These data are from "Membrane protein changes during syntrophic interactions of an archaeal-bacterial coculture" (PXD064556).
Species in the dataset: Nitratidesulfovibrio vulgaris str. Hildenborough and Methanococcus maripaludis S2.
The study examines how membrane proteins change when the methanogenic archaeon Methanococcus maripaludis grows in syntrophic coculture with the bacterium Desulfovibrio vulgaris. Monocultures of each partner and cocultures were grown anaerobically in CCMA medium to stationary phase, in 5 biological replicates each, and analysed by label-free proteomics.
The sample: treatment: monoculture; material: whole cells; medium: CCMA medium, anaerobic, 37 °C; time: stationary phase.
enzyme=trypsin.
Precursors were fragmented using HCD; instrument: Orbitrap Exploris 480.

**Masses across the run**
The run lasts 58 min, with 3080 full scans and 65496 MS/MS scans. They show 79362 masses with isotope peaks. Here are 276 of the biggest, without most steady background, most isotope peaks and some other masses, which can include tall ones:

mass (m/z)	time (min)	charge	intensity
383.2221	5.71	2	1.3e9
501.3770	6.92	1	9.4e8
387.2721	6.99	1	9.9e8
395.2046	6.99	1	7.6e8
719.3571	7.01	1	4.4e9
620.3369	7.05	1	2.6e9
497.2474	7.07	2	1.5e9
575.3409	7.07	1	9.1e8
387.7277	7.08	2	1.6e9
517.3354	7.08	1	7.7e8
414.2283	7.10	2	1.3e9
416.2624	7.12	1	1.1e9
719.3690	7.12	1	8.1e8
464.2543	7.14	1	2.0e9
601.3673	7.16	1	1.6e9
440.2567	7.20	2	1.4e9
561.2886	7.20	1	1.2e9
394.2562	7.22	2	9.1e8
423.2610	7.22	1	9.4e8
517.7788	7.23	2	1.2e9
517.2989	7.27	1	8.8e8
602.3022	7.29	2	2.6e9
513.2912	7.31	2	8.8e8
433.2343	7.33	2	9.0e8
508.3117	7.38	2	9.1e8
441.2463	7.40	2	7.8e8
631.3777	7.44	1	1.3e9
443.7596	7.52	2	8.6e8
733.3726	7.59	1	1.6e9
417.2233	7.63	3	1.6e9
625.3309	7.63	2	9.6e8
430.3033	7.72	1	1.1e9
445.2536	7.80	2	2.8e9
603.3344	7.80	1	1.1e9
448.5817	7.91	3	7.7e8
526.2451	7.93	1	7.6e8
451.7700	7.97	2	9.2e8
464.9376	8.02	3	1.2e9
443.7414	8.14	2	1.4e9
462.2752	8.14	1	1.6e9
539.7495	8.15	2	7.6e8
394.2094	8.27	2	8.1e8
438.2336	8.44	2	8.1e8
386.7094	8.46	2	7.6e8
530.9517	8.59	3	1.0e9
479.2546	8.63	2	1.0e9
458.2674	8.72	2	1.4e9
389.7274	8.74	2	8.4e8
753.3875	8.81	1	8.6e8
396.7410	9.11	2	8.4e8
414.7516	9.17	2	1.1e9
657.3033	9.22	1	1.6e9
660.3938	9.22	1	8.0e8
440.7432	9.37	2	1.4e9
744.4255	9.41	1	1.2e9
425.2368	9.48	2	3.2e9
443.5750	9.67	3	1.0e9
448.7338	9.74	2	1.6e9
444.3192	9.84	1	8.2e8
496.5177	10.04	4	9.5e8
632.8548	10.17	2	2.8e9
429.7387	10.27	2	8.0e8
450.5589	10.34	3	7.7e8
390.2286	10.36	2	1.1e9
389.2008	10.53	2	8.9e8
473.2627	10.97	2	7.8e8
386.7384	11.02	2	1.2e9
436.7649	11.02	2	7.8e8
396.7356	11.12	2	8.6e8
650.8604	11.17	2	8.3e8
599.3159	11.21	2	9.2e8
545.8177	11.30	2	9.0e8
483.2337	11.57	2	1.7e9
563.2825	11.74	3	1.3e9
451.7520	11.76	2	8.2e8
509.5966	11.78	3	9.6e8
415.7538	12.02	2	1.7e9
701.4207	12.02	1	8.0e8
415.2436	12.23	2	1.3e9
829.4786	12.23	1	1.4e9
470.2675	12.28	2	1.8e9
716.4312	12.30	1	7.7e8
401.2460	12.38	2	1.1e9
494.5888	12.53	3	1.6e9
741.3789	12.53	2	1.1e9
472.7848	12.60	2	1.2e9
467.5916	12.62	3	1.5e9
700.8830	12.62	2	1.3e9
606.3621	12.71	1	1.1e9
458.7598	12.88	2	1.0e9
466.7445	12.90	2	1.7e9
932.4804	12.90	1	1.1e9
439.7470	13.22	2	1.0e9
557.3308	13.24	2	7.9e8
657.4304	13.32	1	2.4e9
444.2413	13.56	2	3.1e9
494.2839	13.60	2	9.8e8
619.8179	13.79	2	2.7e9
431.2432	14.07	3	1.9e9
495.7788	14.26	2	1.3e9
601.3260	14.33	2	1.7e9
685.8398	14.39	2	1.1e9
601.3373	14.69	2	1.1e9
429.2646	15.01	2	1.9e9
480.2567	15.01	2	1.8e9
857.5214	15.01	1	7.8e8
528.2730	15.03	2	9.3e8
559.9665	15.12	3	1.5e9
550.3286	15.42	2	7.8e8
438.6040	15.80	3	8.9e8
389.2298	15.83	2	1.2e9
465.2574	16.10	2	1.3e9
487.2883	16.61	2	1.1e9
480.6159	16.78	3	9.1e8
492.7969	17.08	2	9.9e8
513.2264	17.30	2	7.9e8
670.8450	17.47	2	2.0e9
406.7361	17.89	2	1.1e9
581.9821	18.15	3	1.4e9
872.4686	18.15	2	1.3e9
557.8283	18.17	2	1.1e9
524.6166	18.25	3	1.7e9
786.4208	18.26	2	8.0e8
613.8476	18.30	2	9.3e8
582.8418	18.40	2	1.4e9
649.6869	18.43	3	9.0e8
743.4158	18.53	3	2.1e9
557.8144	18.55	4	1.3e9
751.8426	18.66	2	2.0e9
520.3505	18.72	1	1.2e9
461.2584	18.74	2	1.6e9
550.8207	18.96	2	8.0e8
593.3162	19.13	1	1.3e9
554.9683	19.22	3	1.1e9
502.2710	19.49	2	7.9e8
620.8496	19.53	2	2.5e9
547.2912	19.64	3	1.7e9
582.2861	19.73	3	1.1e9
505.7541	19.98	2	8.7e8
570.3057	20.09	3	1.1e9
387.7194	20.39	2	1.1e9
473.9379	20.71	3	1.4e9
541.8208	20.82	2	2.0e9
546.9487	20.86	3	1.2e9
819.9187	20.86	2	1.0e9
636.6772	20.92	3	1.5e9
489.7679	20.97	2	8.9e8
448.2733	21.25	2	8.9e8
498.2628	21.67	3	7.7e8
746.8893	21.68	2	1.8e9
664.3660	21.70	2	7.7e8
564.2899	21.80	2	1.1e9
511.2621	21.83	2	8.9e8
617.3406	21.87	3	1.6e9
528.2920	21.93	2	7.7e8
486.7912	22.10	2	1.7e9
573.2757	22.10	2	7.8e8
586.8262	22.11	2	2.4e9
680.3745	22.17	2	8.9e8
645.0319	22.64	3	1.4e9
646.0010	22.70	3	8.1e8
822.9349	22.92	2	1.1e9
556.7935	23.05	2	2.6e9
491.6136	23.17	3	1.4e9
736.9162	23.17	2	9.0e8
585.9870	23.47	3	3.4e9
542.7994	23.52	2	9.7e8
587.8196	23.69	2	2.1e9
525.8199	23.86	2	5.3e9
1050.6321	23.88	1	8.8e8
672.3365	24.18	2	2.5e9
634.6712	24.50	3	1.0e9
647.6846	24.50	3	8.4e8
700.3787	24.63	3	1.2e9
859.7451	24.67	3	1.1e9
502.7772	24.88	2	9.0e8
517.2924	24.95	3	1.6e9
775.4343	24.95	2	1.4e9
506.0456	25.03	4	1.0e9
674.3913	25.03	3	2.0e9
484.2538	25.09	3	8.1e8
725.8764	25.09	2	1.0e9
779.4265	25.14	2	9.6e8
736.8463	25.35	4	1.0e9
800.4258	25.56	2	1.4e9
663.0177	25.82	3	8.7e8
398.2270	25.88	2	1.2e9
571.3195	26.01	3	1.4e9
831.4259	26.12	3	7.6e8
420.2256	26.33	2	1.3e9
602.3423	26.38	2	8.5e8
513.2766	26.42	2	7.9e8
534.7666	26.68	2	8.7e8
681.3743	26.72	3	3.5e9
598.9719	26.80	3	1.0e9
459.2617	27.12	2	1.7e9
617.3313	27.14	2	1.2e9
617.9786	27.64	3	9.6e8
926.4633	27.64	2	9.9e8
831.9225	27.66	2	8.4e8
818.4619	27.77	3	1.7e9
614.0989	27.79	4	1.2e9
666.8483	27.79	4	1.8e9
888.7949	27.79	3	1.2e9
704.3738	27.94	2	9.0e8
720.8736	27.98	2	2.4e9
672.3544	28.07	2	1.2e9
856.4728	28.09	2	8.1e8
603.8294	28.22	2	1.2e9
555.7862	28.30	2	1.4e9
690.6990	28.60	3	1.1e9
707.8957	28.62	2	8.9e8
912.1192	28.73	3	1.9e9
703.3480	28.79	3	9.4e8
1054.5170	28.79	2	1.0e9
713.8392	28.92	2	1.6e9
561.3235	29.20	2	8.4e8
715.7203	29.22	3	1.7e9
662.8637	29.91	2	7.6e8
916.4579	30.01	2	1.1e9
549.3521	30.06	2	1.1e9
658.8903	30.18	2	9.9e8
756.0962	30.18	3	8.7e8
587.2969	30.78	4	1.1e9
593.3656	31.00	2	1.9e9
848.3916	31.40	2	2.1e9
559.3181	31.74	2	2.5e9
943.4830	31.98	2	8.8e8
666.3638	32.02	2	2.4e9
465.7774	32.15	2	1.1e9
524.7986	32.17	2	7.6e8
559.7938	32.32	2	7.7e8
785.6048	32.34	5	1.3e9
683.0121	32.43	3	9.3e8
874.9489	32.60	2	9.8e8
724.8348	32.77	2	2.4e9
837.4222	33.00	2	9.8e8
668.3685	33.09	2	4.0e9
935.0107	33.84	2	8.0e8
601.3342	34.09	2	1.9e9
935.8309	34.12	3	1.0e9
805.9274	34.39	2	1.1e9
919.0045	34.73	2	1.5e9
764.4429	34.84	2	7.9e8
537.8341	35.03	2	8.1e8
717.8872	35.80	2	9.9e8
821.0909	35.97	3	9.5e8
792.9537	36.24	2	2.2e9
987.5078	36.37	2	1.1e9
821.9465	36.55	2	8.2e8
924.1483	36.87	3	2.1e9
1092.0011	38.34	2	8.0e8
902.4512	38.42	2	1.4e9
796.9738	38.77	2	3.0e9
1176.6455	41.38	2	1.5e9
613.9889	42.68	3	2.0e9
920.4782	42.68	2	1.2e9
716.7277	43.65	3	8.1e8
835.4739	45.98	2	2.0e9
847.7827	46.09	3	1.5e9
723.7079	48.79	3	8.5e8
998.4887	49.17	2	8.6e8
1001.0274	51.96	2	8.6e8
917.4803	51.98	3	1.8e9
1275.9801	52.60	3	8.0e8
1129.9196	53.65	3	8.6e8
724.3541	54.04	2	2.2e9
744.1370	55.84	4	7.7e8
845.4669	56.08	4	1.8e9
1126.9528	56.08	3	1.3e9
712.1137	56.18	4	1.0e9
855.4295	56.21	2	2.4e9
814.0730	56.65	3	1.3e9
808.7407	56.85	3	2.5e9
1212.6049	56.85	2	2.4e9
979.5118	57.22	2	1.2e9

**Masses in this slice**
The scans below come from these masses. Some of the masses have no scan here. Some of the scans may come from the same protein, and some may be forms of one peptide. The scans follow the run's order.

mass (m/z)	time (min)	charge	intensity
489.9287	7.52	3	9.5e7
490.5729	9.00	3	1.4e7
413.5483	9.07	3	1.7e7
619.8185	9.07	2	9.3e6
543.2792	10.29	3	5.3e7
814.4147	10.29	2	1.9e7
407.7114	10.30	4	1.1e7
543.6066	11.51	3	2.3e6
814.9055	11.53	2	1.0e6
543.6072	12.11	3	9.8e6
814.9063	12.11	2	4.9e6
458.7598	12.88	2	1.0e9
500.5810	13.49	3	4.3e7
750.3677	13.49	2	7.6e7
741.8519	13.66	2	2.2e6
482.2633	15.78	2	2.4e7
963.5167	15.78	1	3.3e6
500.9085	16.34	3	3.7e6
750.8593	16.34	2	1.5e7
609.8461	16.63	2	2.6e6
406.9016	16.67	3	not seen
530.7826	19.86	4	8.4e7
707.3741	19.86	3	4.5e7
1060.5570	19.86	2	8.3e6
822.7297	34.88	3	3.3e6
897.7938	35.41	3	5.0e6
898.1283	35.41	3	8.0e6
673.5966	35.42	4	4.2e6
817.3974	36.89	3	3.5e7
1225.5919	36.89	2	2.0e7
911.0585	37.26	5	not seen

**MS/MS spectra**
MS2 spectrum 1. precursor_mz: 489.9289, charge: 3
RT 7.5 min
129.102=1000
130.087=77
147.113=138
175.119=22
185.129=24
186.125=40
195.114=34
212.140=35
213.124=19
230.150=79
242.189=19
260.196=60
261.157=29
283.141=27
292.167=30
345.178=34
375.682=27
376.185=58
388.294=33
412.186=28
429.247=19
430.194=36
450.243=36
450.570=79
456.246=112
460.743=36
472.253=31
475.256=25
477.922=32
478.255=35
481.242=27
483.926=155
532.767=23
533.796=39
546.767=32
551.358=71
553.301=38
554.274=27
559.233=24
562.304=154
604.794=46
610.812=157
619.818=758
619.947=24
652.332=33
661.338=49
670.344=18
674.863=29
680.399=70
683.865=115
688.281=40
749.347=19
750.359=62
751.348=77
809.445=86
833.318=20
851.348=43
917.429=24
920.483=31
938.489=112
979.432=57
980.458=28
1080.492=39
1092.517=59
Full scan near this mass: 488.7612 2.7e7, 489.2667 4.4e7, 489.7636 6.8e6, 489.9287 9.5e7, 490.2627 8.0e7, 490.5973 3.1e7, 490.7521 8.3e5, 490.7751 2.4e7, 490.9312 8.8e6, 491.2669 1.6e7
Peak identities:
mz,ion
129.102,y1-18
130.087,y1-17
147.113,y1
186.125,GK internal
212.140,b2-18
213.124,b2-17
230.150,b2
242.189,y2-18
260.196,y2
292.167,YK internal
345.178,b3
388.294,y3
429.247,KDGK internal
430.194,DGKE internal
456.246,y11^3
460.743,y7-18^2
483.926,parent-18^3
533.796,y8^2
551.358,y4
553.301,y9-18^2
562.304,y9^2
604.794,b10^2
610.812,y10-18^2
619.818,y10^2
652.332,b11-18^2
661.338,b11^2
674.863,y11-18^2
680.399,y5
683.865,y11^2
809.445,y6
917.429,b8
920.483,y7-18
938.489,y7
1080.492,b9
Peptide candidates:
  TKDGKEEEYKIK	high

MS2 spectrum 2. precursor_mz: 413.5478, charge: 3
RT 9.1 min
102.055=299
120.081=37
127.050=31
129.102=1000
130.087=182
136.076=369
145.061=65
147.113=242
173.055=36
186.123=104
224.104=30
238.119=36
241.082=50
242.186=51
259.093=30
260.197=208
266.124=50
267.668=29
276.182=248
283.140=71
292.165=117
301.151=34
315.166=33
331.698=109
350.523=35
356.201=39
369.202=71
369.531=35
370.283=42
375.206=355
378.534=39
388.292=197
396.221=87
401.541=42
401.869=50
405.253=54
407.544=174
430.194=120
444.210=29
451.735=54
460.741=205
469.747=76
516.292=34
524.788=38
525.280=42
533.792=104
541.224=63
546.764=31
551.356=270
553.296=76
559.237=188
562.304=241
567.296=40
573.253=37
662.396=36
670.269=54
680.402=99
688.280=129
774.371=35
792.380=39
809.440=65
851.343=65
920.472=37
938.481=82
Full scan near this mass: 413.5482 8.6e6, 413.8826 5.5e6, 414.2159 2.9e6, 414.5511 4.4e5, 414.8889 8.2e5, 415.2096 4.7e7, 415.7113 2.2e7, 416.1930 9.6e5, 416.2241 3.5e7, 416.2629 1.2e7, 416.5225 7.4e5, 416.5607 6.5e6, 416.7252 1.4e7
Compared with scan 1, this peptide measures about 229.14 Da lighter. The peaks in common include scan 1's y2, y3, y4, y5, y6, y7, y8^2 and y9^2. Moved by the same mass, divided by the ion's charge: that scan's b8 to 688.280 (b6 here), b9 to 851.343 (b7 here), b11^2 to 546.764 (b9^2 here).
Peak identities:
mz,ion
102.055,immonium E
129.102,y1-18
130.087,y1-17
136.076,immonium Y
145.061,a2
147.113,y1
173.055,b2
186.123,GK internal
241.082,EE-18 internal
242.186,y2-18
259.093,EE internal
260.197,y2
267.668,y4-17^2
276.182,y4^2
283.140,b3-18
292.165,YK internal
301.151,b3
315.166,GKE internal
331.698,y5-18^2
370.283,y3-18
375.206,y9^3
388.292,y3
396.221,y6-18^2
405.253,YKI internal
407.544,parent-18^3
430.194,b4
444.210,GKEE internal
460.741,y7-18^2
469.747,y7^2
524.788,y8-18^2
525.280,y8-17^2
533.792,y8^2
541.224,b5-18
546.764,b9^2
551.356,y4
553.296,y9-18^2
559.237,b5
562.304,y9^2
670.269,b6-18
680.402,y5
688.280,b6
809.440,y6
851.343,b7
920.472,y7-18
938.481,y7
Peptide candidates:
  DGKEEEYKIK	high

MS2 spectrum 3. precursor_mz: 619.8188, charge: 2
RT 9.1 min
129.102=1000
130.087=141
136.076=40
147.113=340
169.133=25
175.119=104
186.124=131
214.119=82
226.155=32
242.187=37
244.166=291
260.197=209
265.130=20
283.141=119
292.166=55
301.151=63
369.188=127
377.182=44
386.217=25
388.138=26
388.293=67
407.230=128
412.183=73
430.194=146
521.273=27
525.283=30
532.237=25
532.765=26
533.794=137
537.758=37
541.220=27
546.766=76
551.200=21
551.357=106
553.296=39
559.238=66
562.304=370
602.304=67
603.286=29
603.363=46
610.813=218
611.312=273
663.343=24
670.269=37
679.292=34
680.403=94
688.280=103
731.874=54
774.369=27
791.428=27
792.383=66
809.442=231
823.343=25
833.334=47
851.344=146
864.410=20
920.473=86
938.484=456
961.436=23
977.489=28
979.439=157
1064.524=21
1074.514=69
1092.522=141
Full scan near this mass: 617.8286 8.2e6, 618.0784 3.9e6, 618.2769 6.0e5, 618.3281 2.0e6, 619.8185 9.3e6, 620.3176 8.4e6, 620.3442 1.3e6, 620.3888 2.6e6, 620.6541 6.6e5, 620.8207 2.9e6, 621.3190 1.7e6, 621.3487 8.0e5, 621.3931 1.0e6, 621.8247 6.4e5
The same neutral mass as scan 2, at another charge and at about the same time. Recurring here: scan 2's y2, y3, y4, y5, y6, y7, y8^2 and y9^2.
Peak identities:
mz,ion
129.102,y1-18
130.087,y1-17
136.076,immonium Y
147.113,y1
186.124,GK internal
242.187,y2-18
260.197,y2
283.141,b3-18
292.166,YK internal
301.151,b3
388.138,EEE internal
388.293,y3
412.183,b4-18
430.194,b4
525.283,y8-17^2
533.794,y8^2
537.758,b9-18^2
546.766,b9^2
551.200,EEEY internal
551.357,y4
553.296,y9-18^2
559.238,b5
562.304,y9^2
610.813,parent-18^2
611.312,parent-18^2 13C
670.269,b6-18
680.403,y5
688.280,b6
791.428,y6-18
809.442,y6
823.343,a7
833.334,b7-18
851.344,b7
920.473,y7-18
938.484,y7
961.436,b8-18
979.439,b8
1064.524,a9
1074.514,b9-18
1092.522,b9
Peptide candidates:
  DGKEEEYKIK	high

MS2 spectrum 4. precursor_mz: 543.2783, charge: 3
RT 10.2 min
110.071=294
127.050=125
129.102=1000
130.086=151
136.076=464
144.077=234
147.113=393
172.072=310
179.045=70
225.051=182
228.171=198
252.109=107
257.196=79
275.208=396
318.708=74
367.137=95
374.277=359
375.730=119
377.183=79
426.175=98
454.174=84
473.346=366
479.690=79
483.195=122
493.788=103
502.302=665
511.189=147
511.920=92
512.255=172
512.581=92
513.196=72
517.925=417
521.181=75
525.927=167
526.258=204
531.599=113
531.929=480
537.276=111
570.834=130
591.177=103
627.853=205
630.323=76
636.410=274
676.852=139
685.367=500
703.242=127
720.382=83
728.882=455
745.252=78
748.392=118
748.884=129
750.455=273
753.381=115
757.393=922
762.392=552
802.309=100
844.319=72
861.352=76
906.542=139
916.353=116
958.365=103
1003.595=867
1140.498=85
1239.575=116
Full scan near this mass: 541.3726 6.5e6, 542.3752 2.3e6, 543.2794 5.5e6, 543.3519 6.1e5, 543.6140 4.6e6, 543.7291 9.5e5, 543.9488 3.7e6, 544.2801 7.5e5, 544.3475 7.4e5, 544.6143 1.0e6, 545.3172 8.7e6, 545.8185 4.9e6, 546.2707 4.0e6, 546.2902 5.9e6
Peak identities:
mz,ion
110.071,immonium H
129.102,y1-18
130.086,y1-17
136.076,immonium Y
144.077,a2
147.113,y1
172.072,b2
228.171,VK internal
252.109,NH internal
257.196,y2-18
275.208,y2
318.708,y5^2
367.137,DNH internal
374.277,y3
375.730,y6^2
377.183,VNY internal
473.346,y4
493.788,y9-17^2
502.302,y9^2
537.276,parent-18^3
570.834,y10^2
627.853,y11^2
630.323,PGVNYV internal
636.410,y5
676.852,y12-17^2
685.367,y12^2
728.882,y13^2
748.392,y14-18^2
748.884,y14-17^2
750.455,y6
757.393,y14^2
861.352,b9-17
906.542,y8
1003.595,y9
Peptide candidates:
  NGSDNHPGVNYVVKK	high

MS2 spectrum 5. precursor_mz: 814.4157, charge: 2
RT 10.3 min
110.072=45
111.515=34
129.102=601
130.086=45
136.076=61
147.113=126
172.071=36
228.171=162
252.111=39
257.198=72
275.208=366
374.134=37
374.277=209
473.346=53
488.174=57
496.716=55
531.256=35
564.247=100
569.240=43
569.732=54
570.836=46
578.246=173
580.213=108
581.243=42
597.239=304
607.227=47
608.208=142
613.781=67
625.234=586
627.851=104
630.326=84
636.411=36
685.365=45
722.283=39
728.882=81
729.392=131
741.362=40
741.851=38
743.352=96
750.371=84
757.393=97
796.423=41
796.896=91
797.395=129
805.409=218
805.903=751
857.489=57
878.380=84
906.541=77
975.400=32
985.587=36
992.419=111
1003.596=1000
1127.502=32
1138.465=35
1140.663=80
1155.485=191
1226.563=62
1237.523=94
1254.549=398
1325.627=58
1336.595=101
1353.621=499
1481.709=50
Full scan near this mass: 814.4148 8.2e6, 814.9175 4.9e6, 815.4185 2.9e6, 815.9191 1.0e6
The same neutral mass as scan 4, at another charge and at about the same time. Shared peaks include that scan's y5, y8, y9, y10^2, y11^2, y12^2, y13^2 and y14^2.
Peak identities:
mz,ion
110.072,immonium H
129.102,y1-18
130.086,y1-17
136.076,immonium Y
147.113,y1
172.071,b2
228.171,VK internal
252.111,NH internal
257.198,y2-18
275.208,y2
374.134,b4
374.277,y3
473.346,y4
488.174,b5
496.716,b10^2
531.256,PGVNY internal
569.240,b11-18^2
569.732,b11-17^2
570.836,y10^2
578.246,b11^2
597.239,a6
607.227,b6-18
608.208,b6-17
625.234,b6
627.851,y11^2
630.326,PGVNYV internal
636.411,y5
685.365,y12^2
722.283,b7
728.882,y13^2
741.362,b14^2
757.393,y14^2
805.409,parent-18^2
805.903,parent-17^2
878.380,b9
906.541,y8
975.400,b10-17
992.419,b10
1003.596,y9
1138.465,b11-17
1140.663,y10
1155.485,b11
1226.563,a12
1237.523,b12-17
1254.549,b12
1325.627,a13
1336.595,b13-17
1353.621,b13
1481.709,b14
Peptide candidates:
  NGSDNHPGVNYVVKK	high

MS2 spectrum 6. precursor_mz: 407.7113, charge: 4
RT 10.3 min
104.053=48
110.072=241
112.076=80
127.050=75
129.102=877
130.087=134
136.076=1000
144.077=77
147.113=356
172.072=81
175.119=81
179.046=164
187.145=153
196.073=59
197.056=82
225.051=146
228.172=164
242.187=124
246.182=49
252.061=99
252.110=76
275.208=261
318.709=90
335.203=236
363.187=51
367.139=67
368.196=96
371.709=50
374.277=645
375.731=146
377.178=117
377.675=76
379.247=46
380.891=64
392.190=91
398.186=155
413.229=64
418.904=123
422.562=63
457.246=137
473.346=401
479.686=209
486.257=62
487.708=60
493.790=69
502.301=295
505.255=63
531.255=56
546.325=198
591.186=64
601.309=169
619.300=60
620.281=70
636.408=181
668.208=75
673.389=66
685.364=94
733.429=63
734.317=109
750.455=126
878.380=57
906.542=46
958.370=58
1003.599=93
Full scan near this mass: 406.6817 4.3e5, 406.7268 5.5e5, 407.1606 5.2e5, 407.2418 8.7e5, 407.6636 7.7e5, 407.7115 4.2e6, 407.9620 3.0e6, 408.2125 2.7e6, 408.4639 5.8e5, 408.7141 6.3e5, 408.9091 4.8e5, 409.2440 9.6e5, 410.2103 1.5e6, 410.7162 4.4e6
Same neutral mass as scan 5, at another charge and at about the same time. The peaks in common include scan 5's y1, y2, y3, y4, y5, y8, y9 and y12^2.
Peak identities:
mz,ion
110.072,immonium H
129.102,y1-18
130.087,y1-17
136.076,immonium Y
144.077,a2
147.113,y1
172.072,b2
228.172,VK internal
252.110,NH internal
275.208,y2
318.709,y5^2
335.203,y9^3
367.139,DNH internal
368.196,PGVN internal
374.277,y3
375.731,y6^2
380.891,y10^3
418.904,y11^3
457.246,y12^3
473.346,y4
486.257,y13^3
487.708,b10-18^2
493.790,y9-17^2
502.301,y9^2
531.255,PGVNY internal
636.408,y5
685.364,y12^2
733.429,y6-17
750.455,y6
878.380,b9
906.542,y8
1003.599,y9
Peptide candidates:
  NGSDNHPGVNYVVKK	high

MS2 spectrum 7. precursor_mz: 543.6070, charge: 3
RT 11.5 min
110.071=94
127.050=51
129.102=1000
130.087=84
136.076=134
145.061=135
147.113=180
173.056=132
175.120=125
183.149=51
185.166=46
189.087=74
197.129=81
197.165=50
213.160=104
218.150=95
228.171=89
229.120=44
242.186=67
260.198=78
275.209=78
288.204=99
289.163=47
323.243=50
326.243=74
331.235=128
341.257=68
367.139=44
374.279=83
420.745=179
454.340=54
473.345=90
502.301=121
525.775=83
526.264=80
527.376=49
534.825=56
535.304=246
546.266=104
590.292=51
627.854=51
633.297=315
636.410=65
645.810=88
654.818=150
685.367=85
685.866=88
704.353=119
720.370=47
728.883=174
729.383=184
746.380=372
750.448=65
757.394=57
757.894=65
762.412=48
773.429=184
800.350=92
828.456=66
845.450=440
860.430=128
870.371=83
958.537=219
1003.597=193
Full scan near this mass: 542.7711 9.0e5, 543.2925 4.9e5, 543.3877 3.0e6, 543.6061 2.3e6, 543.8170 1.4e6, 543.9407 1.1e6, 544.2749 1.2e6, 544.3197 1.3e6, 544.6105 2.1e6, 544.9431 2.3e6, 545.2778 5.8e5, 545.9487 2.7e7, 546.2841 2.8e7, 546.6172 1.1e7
Compared with scan 5, the neutral mass is about 0.98 Da heavier. Recurring here: that scan's y3, y4, y5, y9, y11^2, y12^2, y13^2 and y14^2. Shifted by that mass: scan 5's b2 to 173.056.
Peak identities:
mz,ion
110.071,immonium H
129.102,y1-18
130.087,y1-17
136.076,immonium Y
145.061,a2
147.113,y1
173.056,b2
275.209,y2
367.139,DNH internal
374.279,y3
473.345,y4
502.301,y9^2
627.854,y11^2
636.410,y5
685.367,y12^2
685.866,y12^2 13C
720.370,y13-17^2
728.883,y13^2
729.383,y13^2 13C
750.448,y6
757.394,y14^2
757.894,y14^2 13C
1003.597,y9
Peptide candidates:
  N[+0.9840]GSDNHPGVNYVVKK	high

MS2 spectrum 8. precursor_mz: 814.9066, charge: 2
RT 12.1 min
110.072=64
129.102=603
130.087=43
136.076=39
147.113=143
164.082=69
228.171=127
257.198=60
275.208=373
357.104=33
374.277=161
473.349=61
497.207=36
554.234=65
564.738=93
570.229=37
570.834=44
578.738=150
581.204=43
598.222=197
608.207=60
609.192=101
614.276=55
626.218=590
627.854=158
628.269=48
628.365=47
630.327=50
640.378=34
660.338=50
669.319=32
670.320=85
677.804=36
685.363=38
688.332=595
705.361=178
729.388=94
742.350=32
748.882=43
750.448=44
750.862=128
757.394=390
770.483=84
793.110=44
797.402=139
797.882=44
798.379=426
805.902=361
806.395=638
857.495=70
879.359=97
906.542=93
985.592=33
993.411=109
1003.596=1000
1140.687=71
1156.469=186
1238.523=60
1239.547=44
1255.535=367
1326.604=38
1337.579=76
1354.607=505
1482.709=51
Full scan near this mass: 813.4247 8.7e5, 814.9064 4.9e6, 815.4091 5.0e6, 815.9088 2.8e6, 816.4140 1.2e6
Same neutral mass as scan 7, at another charge. Shared peaks include that scan's y2, y3, y4, y6, y9, y11^2, y12^2 and y14^2.
Peak identities:
mz,ion
110.072,immonium H
129.102,y1-18
130.087,y1-17
136.076,immonium Y
147.113,y1
228.171,VK internal
257.198,y2-18
275.208,y2
357.104,b4-18
374.277,y3
473.349,y4
497.207,b10^2
570.229,b11-17^2
570.834,y10^2
578.738,b11^2
598.222,a6
608.207,b6-18
609.192,b6-17
626.218,b6
627.854,y11^2
628.269,b12^2
630.327,PGVNYV internal
677.804,b13^2
685.363,y12^2
748.882,y14-17^2
750.448,y6
757.394,y14^2
805.902,parent-18^2
806.395,parent-17^2
879.359,b9
906.542,y8
993.411,b10
1003.596,y9
1156.469,b11
1238.523,b12-17
1255.535,b12
1326.604,a13
1337.579,b13-17
1354.607,b13
1482.709,b14
Peptide candidates:
  N[+0.9840]GSDNHPGVNYVVKK	high

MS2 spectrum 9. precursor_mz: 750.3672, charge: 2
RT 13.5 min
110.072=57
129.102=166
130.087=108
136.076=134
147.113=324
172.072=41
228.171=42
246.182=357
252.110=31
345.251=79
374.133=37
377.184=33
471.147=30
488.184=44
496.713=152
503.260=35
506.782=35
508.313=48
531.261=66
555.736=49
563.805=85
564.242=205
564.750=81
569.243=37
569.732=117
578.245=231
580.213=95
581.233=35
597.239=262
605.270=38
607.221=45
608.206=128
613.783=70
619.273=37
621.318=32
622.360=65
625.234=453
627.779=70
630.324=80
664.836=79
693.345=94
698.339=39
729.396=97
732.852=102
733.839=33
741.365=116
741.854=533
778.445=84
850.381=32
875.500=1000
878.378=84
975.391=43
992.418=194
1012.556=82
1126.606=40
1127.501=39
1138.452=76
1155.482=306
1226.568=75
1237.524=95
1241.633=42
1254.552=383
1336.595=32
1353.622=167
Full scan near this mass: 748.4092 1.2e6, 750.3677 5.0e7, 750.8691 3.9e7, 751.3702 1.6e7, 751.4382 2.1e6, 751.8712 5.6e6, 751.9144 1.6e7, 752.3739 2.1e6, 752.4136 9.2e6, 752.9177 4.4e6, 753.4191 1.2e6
Against scan 4, the neutral mass is about 128.09 Da lighter. The peaks in common include scan 4's b2 and y1. Shifted by that mass: scan 4's y3 to 246.182 (y2 here), y4 to 345.251 (y3 here), y5 to 508.313 (y4 here), y6 to 622.360 (y5 here), y8 to 778.445 (y7 here).
Peak identities:
mz,ion
110.072,immonium H
129.102,y1-18
130.087,y1-17
136.076,immonium Y
147.113,y1
172.072,b2
228.171,y2-18
246.182,y2
252.110,NH internal
345.251,y3
374.133,b4
377.184,VNY internal
471.147,b5-17
496.713,b10^2
506.782,y9^2
508.313,y4
531.261,PGVNY internal
563.805,y10^2
569.243,b11-18^2
569.732,b11-17^2
578.245,b11^2
597.239,a6
607.221,b6-18
608.206,b6-17
619.273,b12-17^2
621.318,y11^2
622.360,y5
625.234,b6
627.779,b12^2
630.324,PGVNYV internal
664.836,y12^2
693.345,y13^2
741.365,parent-18^2
741.854,parent-17^2
778.445,y7
850.381,a9
875.500,y8
878.378,b9
975.391,b10-17
992.418,b10
1012.556,y9
1126.606,y10
1138.452,b11-17
1155.482,b11
1237.524,b12-17
1241.633,y11
1254.552,b12
1336.595,b13-17
1353.622,b13
Peptide candidates:
  NGSDNHPGVNYVVK	high

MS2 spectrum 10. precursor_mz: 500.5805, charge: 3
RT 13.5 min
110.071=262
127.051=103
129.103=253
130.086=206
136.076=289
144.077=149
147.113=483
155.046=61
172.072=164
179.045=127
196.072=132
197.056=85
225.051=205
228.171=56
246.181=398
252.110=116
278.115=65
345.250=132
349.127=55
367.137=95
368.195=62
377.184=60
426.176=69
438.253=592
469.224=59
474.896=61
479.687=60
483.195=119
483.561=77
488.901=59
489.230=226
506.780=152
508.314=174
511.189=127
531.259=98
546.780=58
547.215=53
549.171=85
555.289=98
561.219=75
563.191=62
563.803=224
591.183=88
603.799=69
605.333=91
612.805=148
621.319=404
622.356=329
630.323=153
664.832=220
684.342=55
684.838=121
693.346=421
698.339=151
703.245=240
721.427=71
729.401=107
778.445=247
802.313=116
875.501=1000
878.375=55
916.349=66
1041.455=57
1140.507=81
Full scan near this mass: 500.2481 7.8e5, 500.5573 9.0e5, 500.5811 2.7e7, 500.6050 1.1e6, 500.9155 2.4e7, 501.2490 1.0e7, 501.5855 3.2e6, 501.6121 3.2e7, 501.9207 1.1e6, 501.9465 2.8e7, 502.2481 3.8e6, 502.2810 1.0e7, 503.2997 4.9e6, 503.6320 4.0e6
Same neutral mass as scan 9, in a different charge state and at about the same time. Shared peaks include that scan's y5, y7, y8, y9^2, y10^2, y11^2, y12^2 and y13^2.
Peak identities:
mz,ion
110.071,immonium H
129.103,y1-18
130.086,y1-17
136.076,immonium Y
144.077,a2
147.113,y1
155.046,b2-17
172.072,b2
228.171,y2-18
246.181,y2
252.110,NH internal
278.115,NY internal
345.250,y3
367.137,DNH internal
368.195,PGVN internal
377.184,VNY internal
438.253,y8^2
506.780,y9^2
508.314,y4
531.259,PGVNY internal
555.289,y10-17^2
563.803,y10^2
605.333,y5-17
612.805,y11-17^2
621.319,y11^2
622.356,y5
630.323,PGVNYV internal
664.832,y12^2
684.342,y13-18^2
684.838,y13-17^2
693.346,y13^2
721.427,y6
778.445,y7
875.501,y8
878.375,b9
Peptide candidates:
  NGSDNHPGVNYVVK	high

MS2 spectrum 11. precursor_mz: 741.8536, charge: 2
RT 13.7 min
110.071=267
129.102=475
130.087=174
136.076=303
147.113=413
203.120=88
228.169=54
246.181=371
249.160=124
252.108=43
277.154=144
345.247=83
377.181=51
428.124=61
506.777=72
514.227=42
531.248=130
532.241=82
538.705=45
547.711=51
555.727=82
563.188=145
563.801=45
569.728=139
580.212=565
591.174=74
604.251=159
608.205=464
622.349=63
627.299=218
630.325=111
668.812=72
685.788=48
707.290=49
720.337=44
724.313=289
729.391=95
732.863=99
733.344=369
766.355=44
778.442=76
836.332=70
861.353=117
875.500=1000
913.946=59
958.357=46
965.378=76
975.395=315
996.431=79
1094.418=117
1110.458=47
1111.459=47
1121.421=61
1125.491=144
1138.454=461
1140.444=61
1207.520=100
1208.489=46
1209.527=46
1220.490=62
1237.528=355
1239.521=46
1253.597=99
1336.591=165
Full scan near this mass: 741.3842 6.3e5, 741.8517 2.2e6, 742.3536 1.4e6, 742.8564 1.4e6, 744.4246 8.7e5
Relative to scan 10, the neutral mass is about 17.03 Da lighter. Recurring here: that scan's y1, y2, y3, y5, y7, y8, y9^2 and y10^2. Moved by the same mass: scan 10's b9 to 861.353.
Peak identities:
mz,ion
110.071,immonium H
129.102,y1-18
130.087,y1-17
136.076,immonium Y
147.113,y1
228.169,y2-18
246.181,y2
252.108,NH internal
345.247,y3
377.181,VNY internal
506.777,y9^2
563.801,y10^2
569.728,b11^2
580.212,a6
591.174,b6-17
608.205,b6
622.349,y5
630.325,PGVNYV internal
668.812,b13^2
733.344,parent-17^2
778.442,y7
861.353,b9
875.500,y8
958.357,b10-17
975.395,b10
1110.458,a11
1111.459,a11 13C
1121.421,b11-17
1138.454,b11
1209.527,a12
1220.490,b12-17
1237.528,b12
1336.591,b13
Peptide candidates:
  N[-17.0265]GSDNHPGVNYVVK	low
  NGSDN[-17.0265]HPGVNYVVK	very low

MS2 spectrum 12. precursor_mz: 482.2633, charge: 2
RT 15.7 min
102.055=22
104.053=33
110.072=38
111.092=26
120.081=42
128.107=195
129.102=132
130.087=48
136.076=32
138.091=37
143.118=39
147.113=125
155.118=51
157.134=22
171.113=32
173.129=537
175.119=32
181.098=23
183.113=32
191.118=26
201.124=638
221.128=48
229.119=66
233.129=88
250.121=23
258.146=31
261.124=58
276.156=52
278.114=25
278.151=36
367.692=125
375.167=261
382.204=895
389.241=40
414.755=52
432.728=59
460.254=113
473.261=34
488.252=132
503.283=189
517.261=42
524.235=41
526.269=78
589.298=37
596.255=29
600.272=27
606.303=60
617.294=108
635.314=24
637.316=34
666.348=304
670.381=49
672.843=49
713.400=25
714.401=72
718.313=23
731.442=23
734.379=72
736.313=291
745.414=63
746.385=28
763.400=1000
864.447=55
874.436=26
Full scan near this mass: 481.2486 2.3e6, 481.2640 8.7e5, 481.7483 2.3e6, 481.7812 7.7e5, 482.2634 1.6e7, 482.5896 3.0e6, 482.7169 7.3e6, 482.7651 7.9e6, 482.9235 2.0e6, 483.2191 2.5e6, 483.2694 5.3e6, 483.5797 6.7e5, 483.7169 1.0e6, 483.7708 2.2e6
Peak identities:
mz,ion
102.055,immonium E
129.102,y1-18
130.087,y1-17
136.076,immonium Y
147.113,y1
173.129,a2
183.113,b2-18
201.124,b2
233.129,PY-28 internal
250.121,YN-28 internal
258.146,y2-18
261.124,PY internal
276.156,y2
278.114,YN internal
375.167,PYN internal
382.204,y6^2
389.241,y3
432.728,y7^2
473.261,parent-18^2
488.252,PYNI internal
503.283,y4
617.294,PYNIE internal
666.348,y5
763.400,y6
864.447,y7
Peptide candidates:
  VTPYNIEK	high

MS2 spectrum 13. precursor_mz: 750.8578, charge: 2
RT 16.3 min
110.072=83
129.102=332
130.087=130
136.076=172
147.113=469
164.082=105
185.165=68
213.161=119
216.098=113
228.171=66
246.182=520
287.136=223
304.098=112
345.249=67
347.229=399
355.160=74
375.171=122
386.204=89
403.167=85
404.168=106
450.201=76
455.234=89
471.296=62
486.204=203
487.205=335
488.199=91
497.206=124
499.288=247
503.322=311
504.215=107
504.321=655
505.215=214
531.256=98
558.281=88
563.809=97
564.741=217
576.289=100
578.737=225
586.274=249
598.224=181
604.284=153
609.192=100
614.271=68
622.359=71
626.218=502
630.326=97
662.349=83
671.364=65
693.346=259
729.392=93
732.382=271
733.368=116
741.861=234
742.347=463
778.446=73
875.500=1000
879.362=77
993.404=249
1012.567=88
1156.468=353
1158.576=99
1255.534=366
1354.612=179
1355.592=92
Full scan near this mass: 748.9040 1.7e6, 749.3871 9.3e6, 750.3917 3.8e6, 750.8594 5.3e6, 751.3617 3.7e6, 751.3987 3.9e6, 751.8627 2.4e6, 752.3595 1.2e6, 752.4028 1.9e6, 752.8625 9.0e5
Compared with scan 9, the neutral mass is about 0.98 Da heavier. Recurring here: that scan's y2, y3, y5, y7, y8, y9, y10^2 and y13^2. Moved by the same mass, divided by the ion's charge: scan 9's b6 to 626.218, b9 to 879.362, b10 to 993.404, b10^2 to 497.206, b11 to 1156.468.
Peak identities:
mz,ion
110.072,immonium H
129.102,y1-18
130.087,y1-17
136.076,immonium Y
147.113,y1
228.171,y2-18
246.182,y2
345.249,y3
488.199,b10-18^2
497.206,b10^2
531.256,PGVNY internal
563.809,y10^2
578.737,b11^2
598.224,a6
609.192,b6-17
622.359,y5
626.218,b6
630.326,PGVNYV internal
693.346,y13^2
741.861,parent-18^2
742.347,parent-17^2
778.446,y7
875.500,y8
879.362,b9
993.404,b10
1012.567,y9
1156.468,b11
1255.534,b12
1354.612,b13
Peptide candidates:
  N[+0.9840]GSDNHPGVNYVVK	high

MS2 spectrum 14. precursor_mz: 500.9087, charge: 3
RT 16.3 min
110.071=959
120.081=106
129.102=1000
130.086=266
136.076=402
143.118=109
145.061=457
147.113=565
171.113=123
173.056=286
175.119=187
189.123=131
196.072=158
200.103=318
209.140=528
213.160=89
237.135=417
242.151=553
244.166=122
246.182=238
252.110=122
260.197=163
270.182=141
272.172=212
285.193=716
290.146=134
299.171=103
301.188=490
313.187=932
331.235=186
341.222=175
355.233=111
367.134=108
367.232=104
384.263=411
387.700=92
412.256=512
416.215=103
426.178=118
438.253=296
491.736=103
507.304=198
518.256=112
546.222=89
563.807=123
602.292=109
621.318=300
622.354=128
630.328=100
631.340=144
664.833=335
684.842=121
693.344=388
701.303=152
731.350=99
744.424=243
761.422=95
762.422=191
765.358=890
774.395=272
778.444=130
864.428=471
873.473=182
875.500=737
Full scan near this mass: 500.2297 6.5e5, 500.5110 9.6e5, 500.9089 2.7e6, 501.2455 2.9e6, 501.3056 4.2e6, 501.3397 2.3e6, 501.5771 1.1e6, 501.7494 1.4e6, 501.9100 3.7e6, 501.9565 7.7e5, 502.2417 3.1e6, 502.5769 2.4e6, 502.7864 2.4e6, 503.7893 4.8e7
The same neutral mass as scan 13, in a different charge state and at about the same time. Recurring here: scan 13's y1, y2, y5, y7, y8, y10^2 and y13^2.
Peak identities:
mz,ion
110.071,immonium H
129.102,y1-18
130.086,y1-17
136.076,immonium Y
145.061,a2
147.113,y1
173.056,b2
246.182,y2
367.134,DNH internal
438.253,y8^2
563.807,y10^2
621.318,y11^2
622.354,y5
630.328,PGVNYV internal
664.833,y12^2
693.344,y13^2
761.422,y7-17
778.444,y7
875.500,y8
Peptide candidates:
  N[+0.9840]GSDNHPGVNYVVK	high

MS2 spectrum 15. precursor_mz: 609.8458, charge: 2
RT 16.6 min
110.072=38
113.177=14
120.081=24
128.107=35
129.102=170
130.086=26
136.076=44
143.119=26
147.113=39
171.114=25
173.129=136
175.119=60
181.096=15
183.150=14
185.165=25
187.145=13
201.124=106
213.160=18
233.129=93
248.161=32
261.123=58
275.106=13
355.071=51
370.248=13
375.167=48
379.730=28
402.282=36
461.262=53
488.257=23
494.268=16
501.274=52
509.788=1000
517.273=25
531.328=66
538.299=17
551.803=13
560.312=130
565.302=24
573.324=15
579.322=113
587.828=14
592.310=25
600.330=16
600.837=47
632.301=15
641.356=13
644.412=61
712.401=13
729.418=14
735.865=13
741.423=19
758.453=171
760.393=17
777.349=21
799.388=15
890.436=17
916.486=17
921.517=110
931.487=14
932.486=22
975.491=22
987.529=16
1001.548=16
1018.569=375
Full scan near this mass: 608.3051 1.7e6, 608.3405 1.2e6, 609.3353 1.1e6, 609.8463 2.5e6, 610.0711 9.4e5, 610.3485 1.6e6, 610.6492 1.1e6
Compared with scan 12, the neutral mass is about 255.17 Da heavier. Shared peaks include that scan's b2. Shifted by that mass: that scan's y1 to 402.282 (y3 here), y2 to 531.328 (y4 here), y3 to 644.412 (y5 here), y4 to 758.453 (y6 here), y5 to 921.517 (y7 here).
Peak identities:
mz,ion
136.076,immonium Y
173.129,a2
175.119,y1
201.124,b2
233.129,PY-28 internal
261.123,PY internal
375.167,PYN internal
379.730,y6^2
402.282,y3
461.262,y7^2
501.274,y8-17^2
509.788,y8^2
531.328,y4
551.803,y9-17^2
560.312,y9^2
600.837,parent-18^2
644.412,y5
741.423,y6-17
758.453,y6
921.517,y7
1001.548,y8-17
1018.569,y8
Peptide candidates:
  VTPYNIEKVR	high

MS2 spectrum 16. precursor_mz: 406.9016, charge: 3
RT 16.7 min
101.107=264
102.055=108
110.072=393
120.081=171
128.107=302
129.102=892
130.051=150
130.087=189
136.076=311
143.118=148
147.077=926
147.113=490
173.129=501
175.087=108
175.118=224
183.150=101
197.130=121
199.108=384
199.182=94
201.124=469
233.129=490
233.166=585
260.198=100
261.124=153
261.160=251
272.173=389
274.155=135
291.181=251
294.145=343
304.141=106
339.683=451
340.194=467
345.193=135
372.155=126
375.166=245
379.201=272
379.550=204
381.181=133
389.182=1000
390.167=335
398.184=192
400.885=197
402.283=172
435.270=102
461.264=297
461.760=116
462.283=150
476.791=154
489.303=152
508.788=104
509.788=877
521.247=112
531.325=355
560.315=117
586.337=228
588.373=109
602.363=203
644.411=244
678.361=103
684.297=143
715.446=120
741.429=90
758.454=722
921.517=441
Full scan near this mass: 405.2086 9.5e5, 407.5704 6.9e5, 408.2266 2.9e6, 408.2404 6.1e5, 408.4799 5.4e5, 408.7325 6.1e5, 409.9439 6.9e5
The same neutral mass as scan 15, in a different charge state and at about the same time. Recurring here: scan 15's y3, y4, y5, y6, y7, y7^2, y8^2 and y9^2.
Peak identities:
mz,ion
101.107,immonium K
102.055,immonium E
136.076,immonium Y
173.129,a2
175.118,y1
201.124,b2
340.194,y8^3
375.166,PYN internal
402.283,y3
461.264,y7^2
509.788,y8^2
531.325,y4
560.315,y9^2
644.411,y5
741.429,y6-17
758.454,y6
921.517,y7
Peptide candidates:
  VTPYNIEKVR	high

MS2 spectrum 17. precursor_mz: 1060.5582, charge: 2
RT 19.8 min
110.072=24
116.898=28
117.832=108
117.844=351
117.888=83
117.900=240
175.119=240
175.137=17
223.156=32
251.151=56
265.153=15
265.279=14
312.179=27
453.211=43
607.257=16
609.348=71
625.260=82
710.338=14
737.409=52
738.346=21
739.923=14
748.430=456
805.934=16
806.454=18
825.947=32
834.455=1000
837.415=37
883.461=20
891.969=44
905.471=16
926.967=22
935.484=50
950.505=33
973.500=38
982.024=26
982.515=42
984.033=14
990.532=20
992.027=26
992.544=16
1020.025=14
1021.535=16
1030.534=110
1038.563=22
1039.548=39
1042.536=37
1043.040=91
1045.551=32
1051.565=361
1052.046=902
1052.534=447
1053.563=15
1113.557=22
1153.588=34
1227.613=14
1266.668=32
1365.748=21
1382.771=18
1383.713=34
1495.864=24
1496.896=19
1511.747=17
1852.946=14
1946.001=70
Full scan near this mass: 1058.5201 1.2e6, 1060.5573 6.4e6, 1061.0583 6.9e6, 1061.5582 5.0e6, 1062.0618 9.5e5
Peak identities:
mz,ion
110.072,immonium H
175.119,y1
223.156,a2
251.151,b2
312.179,y2
453.211,b4
607.257,b6-18
609.348,y5
625.260,b6
737.409,y6
738.346,b7
739.923,y12-17^2
748.430,y12^2
805.934,y13^2
825.947,y14-17^2
834.455,y14^2
837.415,b8
883.461,y15-17^2
891.969,y15^2
926.967,y16-17^2
935.484,y16^2
950.505,b9
973.500,b17^2
990.532,y8-17
992.027,y17^2
1051.565,parent-18^2
1052.046,parent-17^2
1113.557,b10
1153.588,y9-17
1227.613,b11
1266.668,y10-17
1365.748,y11-17
1382.771,y11
1383.713,b12
1495.864,y12
1511.747,b13
1852.946,y16-17
1946.001,b17
Peptide candidates:
  HLSDGDIVLYNRQPSLHR	high

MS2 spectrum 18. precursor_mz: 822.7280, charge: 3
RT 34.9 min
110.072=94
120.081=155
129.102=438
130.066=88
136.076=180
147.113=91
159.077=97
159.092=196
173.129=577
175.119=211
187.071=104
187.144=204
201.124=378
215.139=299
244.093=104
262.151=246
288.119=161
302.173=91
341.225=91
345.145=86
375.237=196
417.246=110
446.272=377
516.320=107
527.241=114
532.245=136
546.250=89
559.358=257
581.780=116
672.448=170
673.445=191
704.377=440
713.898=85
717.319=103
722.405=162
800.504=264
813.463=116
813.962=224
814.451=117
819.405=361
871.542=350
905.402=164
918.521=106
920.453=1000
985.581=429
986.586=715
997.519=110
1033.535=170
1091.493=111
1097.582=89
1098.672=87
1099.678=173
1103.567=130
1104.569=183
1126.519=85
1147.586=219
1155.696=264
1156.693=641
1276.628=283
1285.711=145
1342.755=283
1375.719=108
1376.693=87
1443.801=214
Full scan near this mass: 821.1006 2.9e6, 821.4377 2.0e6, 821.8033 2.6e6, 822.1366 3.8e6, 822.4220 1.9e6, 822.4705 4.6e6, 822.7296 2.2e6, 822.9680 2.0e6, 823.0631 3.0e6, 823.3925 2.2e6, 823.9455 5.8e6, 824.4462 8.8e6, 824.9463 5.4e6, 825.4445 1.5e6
Peak identities:
mz,ion
159.092,immonium W
175.119,y1
187.144,a2
215.139,b2
288.119,TDA internal
302.173,a3
417.246,y3
516.320,y4
546.250,b9^2
704.377,y6
717.319,b12^2
819.405,y7
905.402,b8
920.453,y8
1033.535,y9
1091.493,b9
1126.519,y19^2
1147.586,y10
1276.628,y11
Peptide candidates:
  ITDANKDM[+15.9949]WVENITDGMVIER	high
Further peaks fit a co-eluting peptide: SITGEGLNAQILALSR [z=2] - b2 201.124, y2 262.151, y3 375.237, y4 446.272, y5 559.358, y7 800.504, y8 871.542, y9 985.581, y10 1098.672

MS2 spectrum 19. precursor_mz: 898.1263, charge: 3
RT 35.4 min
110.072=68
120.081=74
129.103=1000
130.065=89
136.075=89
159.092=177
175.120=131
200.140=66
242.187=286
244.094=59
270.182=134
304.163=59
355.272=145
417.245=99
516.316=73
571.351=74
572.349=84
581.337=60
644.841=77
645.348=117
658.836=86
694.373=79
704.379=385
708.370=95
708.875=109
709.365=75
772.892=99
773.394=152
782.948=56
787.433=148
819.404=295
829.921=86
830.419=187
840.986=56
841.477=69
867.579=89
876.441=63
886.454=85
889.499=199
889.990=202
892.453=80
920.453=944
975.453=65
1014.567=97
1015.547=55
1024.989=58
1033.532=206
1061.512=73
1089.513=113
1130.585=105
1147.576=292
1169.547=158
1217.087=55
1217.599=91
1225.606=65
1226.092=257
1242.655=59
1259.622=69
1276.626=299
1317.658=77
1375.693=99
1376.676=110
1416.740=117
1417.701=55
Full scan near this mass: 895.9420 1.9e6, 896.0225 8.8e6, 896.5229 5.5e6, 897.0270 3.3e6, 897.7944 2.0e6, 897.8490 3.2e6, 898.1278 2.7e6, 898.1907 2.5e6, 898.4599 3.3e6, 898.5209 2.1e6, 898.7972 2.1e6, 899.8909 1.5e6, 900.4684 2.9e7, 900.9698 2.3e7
Peak identities:
mz,ion
159.092,immonium W
175.120,y1
242.187,b2
244.094,EN internal
304.163,y2
355.272,b3
417.245,y3
516.316,y4
571.351,b5
658.836,b11^2
704.379,y6
708.370,b12^2
708.875,b12^2 13C
772.892,b13^2
773.394,b13^2 13C
819.404,y7
829.921,b14^2
830.419,b14^2 13C
886.454,b15^2
920.453,y8
1033.532,y9
1130.585,b10
1147.576,y10
1217.087,y21-17^2
1217.599,y21-17^2 13C
1225.606,y21^2
1276.626,y11
1375.693,y12
Peptide candidates:
  IKITDANKDMWVENITDGMVIER selected as M+1	fairly high
  IKITDAN[+0.9840]KDMWVENITDGMVIER	very low

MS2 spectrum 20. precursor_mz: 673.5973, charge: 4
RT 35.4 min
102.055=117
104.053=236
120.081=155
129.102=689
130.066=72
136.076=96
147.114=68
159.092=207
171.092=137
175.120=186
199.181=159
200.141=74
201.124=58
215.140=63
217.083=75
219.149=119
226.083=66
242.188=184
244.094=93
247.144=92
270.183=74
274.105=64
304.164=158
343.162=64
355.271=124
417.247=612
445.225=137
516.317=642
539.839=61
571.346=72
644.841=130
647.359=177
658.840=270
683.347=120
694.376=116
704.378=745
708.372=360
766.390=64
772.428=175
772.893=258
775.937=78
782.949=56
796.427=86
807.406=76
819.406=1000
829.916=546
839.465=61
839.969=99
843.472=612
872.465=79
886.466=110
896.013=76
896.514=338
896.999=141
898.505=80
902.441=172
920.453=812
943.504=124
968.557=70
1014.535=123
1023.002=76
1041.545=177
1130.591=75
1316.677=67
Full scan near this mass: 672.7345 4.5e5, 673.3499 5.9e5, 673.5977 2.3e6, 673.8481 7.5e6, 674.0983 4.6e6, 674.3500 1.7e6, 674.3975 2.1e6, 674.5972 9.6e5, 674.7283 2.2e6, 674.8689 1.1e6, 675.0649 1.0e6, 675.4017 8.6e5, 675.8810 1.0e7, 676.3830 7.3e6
Compared with scan 18, the neutral mass is about 225.20 Da heavier. Recurring here: that scan's y1, y3, y4, y6, y7 and y8. Shifted by that mass, divided by the ion's charge: scan 18's b8 to 1130.591 (b10 here), b9 to 1316.677 (b11 here), b9^2 to 658.840 (b11^2 here), b12^2 to 829.916 (b14^2 here).
Peak identities:
mz,ion
102.055,immonium E
104.053,immonium M
159.092,immonium W
175.120,y1
215.140,IT internal
217.083,TD internal
226.083,EN-18 internal
242.188,b2
244.094,EN internal
274.105,TDG internal
304.164,y2
343.162,VEN internal
355.271,b3
417.247,y3
516.317,y4
571.346,b5
647.359,y5
658.840,b11^2
704.378,y6
708.372,b12^2
772.893,b13^2
819.406,y7
829.916,b14^2
886.466,b15^2
902.441,y8-18
920.453,y8
1023.002,b18^2
1130.591,b10
1316.677,b11
Peptide candidates:
  IKITDANKDMWVENITDGMVIER	high

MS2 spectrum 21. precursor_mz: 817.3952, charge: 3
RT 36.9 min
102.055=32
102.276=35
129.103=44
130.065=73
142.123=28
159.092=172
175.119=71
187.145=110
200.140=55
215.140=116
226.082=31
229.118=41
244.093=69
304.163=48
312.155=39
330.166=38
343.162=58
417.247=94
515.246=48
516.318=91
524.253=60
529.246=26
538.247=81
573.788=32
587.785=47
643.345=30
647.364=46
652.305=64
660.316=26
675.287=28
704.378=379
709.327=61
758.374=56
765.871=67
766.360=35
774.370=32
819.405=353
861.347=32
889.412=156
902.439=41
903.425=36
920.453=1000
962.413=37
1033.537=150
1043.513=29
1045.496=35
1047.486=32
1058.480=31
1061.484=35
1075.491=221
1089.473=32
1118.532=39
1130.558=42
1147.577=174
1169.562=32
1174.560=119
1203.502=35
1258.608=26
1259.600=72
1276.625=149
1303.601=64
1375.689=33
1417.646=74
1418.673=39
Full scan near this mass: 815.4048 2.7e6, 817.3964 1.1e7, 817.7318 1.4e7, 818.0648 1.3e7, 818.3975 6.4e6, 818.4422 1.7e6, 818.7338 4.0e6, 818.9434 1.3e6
Compared with scan 18, the neutral mass is about 16.00 Da lighter. Recurring here: scan 18's y3, y4, y6, y7, y8, y9, y10 and y11. Shifted by that mass, divided by the ion's charge: that scan's b8 to 889.412, b9 to 1075.491, b9^2 to 538.247, b12^2 to 709.327, y19^2 to 1118.532.
Peak identities:
mz,ion
102.055,immonium E
159.092,immonium W
175.119,y1
187.145,a2
215.140,b2
226.082,EN-18 internal
229.118,VE internal
244.093,EN internal
304.163,y2
312.155,b3-18
330.166,b3
343.162,VEN internal
417.247,y3
515.246,b5
516.318,y4
529.246,b9-18^2
538.247,b9^2
587.785,b10^2
643.345,b6
652.305,b11^2
704.378,y6
709.327,b12^2
758.374,b7
765.871,b13^2
819.405,y7
889.412,b8
902.439,y8-18
903.425,y8-17
920.453,y8
1033.537,y9
1075.491,b9
1118.532,y19^2
1130.558,y10-17
1147.577,y10
1174.560,b10
1258.608,y11-18
1259.600,y11-17
1276.625,y11
1303.601,b11
1375.689,y12
1417.646,b12
Peptide candidates:
  ITDANKDMWVENITDGMVIER	high

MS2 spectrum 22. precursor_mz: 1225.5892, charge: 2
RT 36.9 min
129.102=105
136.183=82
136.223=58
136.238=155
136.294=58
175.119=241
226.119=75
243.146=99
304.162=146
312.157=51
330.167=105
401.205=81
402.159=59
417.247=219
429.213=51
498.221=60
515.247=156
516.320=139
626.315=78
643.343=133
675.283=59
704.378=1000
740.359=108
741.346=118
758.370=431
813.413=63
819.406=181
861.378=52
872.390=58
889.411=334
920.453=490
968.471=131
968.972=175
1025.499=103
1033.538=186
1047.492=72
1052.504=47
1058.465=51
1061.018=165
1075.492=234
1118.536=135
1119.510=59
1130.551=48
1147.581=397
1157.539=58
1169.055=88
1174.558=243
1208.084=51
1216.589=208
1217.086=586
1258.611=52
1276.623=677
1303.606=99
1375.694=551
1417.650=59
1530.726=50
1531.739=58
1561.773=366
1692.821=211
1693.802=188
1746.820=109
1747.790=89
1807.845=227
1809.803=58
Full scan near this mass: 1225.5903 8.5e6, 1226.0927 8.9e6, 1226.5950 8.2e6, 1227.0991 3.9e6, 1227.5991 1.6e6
The same neutral mass as scan 21, at another charge and at about the same time. The peaks in common include scan 21's y6, y7, y8, y9, y10, y11, y12 and y19^2.
Peak identities:
mz,ion
175.119,y1
243.146,NK internal
304.162,y2
312.157,b3-18
330.167,b3
401.205,b4
417.247,y3
429.213,DANK internal
498.221,b5-17
515.247,b5
516.320,y4
626.315,b6-17
643.343,b6
704.378,y6
740.359,b7-18
741.346,b7-17
758.370,b7
819.406,y7
872.390,b8-17
889.411,b8
920.453,y8
968.471,y16^2
968.972,y16^2 13C
1025.499,y17^2
1033.538,y9
1047.492,a9
1052.504,y18-17^2
1058.465,b9-17
1061.018,y18^2
1075.492,b9
1118.536,y19^2
1130.551,y10-17
1147.581,y10
1157.539,b10-17
1169.055,y20^2
1174.558,b10
1216.589,parent-18^2
1217.086,parent-17^2
1258.611,y11-18
1276.623,y11
1303.606,b11
1375.694,y12
1417.650,b12
1530.726,b13
1531.739,b13 13C
1561.773,y13
1692.821,y14
1746.820,b15
1807.845,y15
Peptide candidates:
  ITDANKDMWVENITDGMVIER	high

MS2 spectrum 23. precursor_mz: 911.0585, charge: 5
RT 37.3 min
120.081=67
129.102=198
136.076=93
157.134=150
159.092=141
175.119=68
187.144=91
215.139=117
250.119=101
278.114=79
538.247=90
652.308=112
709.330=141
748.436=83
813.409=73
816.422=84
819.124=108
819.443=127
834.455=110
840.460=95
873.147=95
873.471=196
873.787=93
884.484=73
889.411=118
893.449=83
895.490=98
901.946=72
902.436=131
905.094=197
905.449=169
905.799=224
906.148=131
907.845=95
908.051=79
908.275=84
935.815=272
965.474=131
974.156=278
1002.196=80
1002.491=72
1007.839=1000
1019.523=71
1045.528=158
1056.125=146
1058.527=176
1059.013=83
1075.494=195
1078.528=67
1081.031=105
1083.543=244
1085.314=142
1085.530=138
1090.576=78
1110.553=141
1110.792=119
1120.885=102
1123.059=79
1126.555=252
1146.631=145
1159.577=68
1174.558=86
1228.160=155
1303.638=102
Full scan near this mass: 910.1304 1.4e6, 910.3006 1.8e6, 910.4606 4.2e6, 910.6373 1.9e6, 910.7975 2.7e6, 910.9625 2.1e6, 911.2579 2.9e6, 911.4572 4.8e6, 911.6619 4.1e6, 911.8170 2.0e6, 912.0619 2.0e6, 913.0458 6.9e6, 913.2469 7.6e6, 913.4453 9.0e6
Relative to scan 22, this peptide measures about 2101.09 Da heavier. Recurring here: scan 22's b8, b9, b10 and y1.
Peak identities:
mz,ion
136.076,immonium Y
159.092,immonium W
175.119,y1
187.144,a2
215.139,b2
250.119,YN-28 internal
278.114,YN internal
538.247,b9^2
652.308,b11^2
709.330,b12^2
748.436,y12^2
834.455,y14^2
873.147,y22^3
889.411,b8
935.815,y24^3
974.156,y25^3
1007.839,y26^3
1045.528,y27^3
1075.494,b9
1083.543,y28^3
1126.555,y29^3
1159.577,y30^3
1174.558,b10
1303.638,y33^3
Peptide candidates:
  ITDANKDMWVENITDGMVIERHLSDGDIVLYNRQPSLHR	fairly high

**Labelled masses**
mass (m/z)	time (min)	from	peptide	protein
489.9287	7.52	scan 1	TKDGKEEEYKIK	rpoA1
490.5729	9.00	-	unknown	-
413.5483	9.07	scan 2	DGKEEEYKIK	rpoA1
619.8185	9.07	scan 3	DGKEEEYKIK	rpoA1
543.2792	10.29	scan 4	NGSDNHPGVNYVVKK	rpoA1
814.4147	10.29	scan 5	NGSDNHPGVNYVVKK	rpoA1
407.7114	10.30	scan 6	NGSDNHPGVNYVVKK	rpoA1
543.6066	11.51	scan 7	N[+0.9840]GSDNHPGVNYVVKK	rpoA1
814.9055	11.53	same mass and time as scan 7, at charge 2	N[+0.9840]GSDNHPGVNYVVKK	rpoA1
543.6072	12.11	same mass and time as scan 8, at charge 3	N[+0.9840]GSDNHPGVNYVVKK	rpoA1
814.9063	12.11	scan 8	N[+0.9840]GSDNHPGVNYVVKK	rpoA1
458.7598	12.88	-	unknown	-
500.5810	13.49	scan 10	NGSDNHPGVNYVVK	rpoA1
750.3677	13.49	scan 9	NGSDNHPGVNYVVK	rpoA1
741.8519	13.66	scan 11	N[-17.0265]GSDNHPGVNYVVK (uncertain)	rpoA1, if the peptide is right
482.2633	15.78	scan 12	VTPYNIEK	rpoA1
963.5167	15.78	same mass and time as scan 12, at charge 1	VTPYNIEK	rpoA1
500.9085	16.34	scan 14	N[+0.9840]GSDNHPGVNYVVK	rpoA1
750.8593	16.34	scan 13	N[+0.9840]GSDNHPGVNYVVK	rpoA1
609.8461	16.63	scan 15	VTPYNIEKVR	rpoA1
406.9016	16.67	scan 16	VTPYNIEKVR	rpoA1
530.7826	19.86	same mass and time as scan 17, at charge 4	HLSDGDIVLYNRQPSLHR	rpoA1
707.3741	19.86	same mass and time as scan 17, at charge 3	HLSDGDIVLYNRQPSLHR	rpoA1
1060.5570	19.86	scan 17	HLSDGDIVLYNRQPSLHR	rpoA1
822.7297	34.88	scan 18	ITDANKDM[+15.9949]WVENITDGMVIER	rpoA1
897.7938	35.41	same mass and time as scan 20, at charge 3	IKITDANKDMWVENITDGMVIER	rpoA1
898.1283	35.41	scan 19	IKITDANKDMWVENITDGMVIER selected as M+1	rpoA1
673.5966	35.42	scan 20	IKITDANKDMWVENITDGMVIER	rpoA1
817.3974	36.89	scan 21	ITDANKDMWVENITDGMVIER	rpoA1
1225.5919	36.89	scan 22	ITDANKDMWVENITDGMVIER	rpoA1
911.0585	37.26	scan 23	ITDANKDMWVENITDGMVIERHLSDGDIVLYNRQPSLHR	rpoA1

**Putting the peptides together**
- Scans 1, 2, 3, 4, 5, 6, 7, 8, 9, 10, 12, 13, 14, 15, 16, 17, 18, 19, 20, 21, 22 and 23: 10 peptides of DNA-directed RNA polymerase subunit Rpo1N (rpoA1, Q6LXI8). These scans cover residues 356-365, 370-384 and 387-437 of its 889 residues. Scan 11 may belong here too.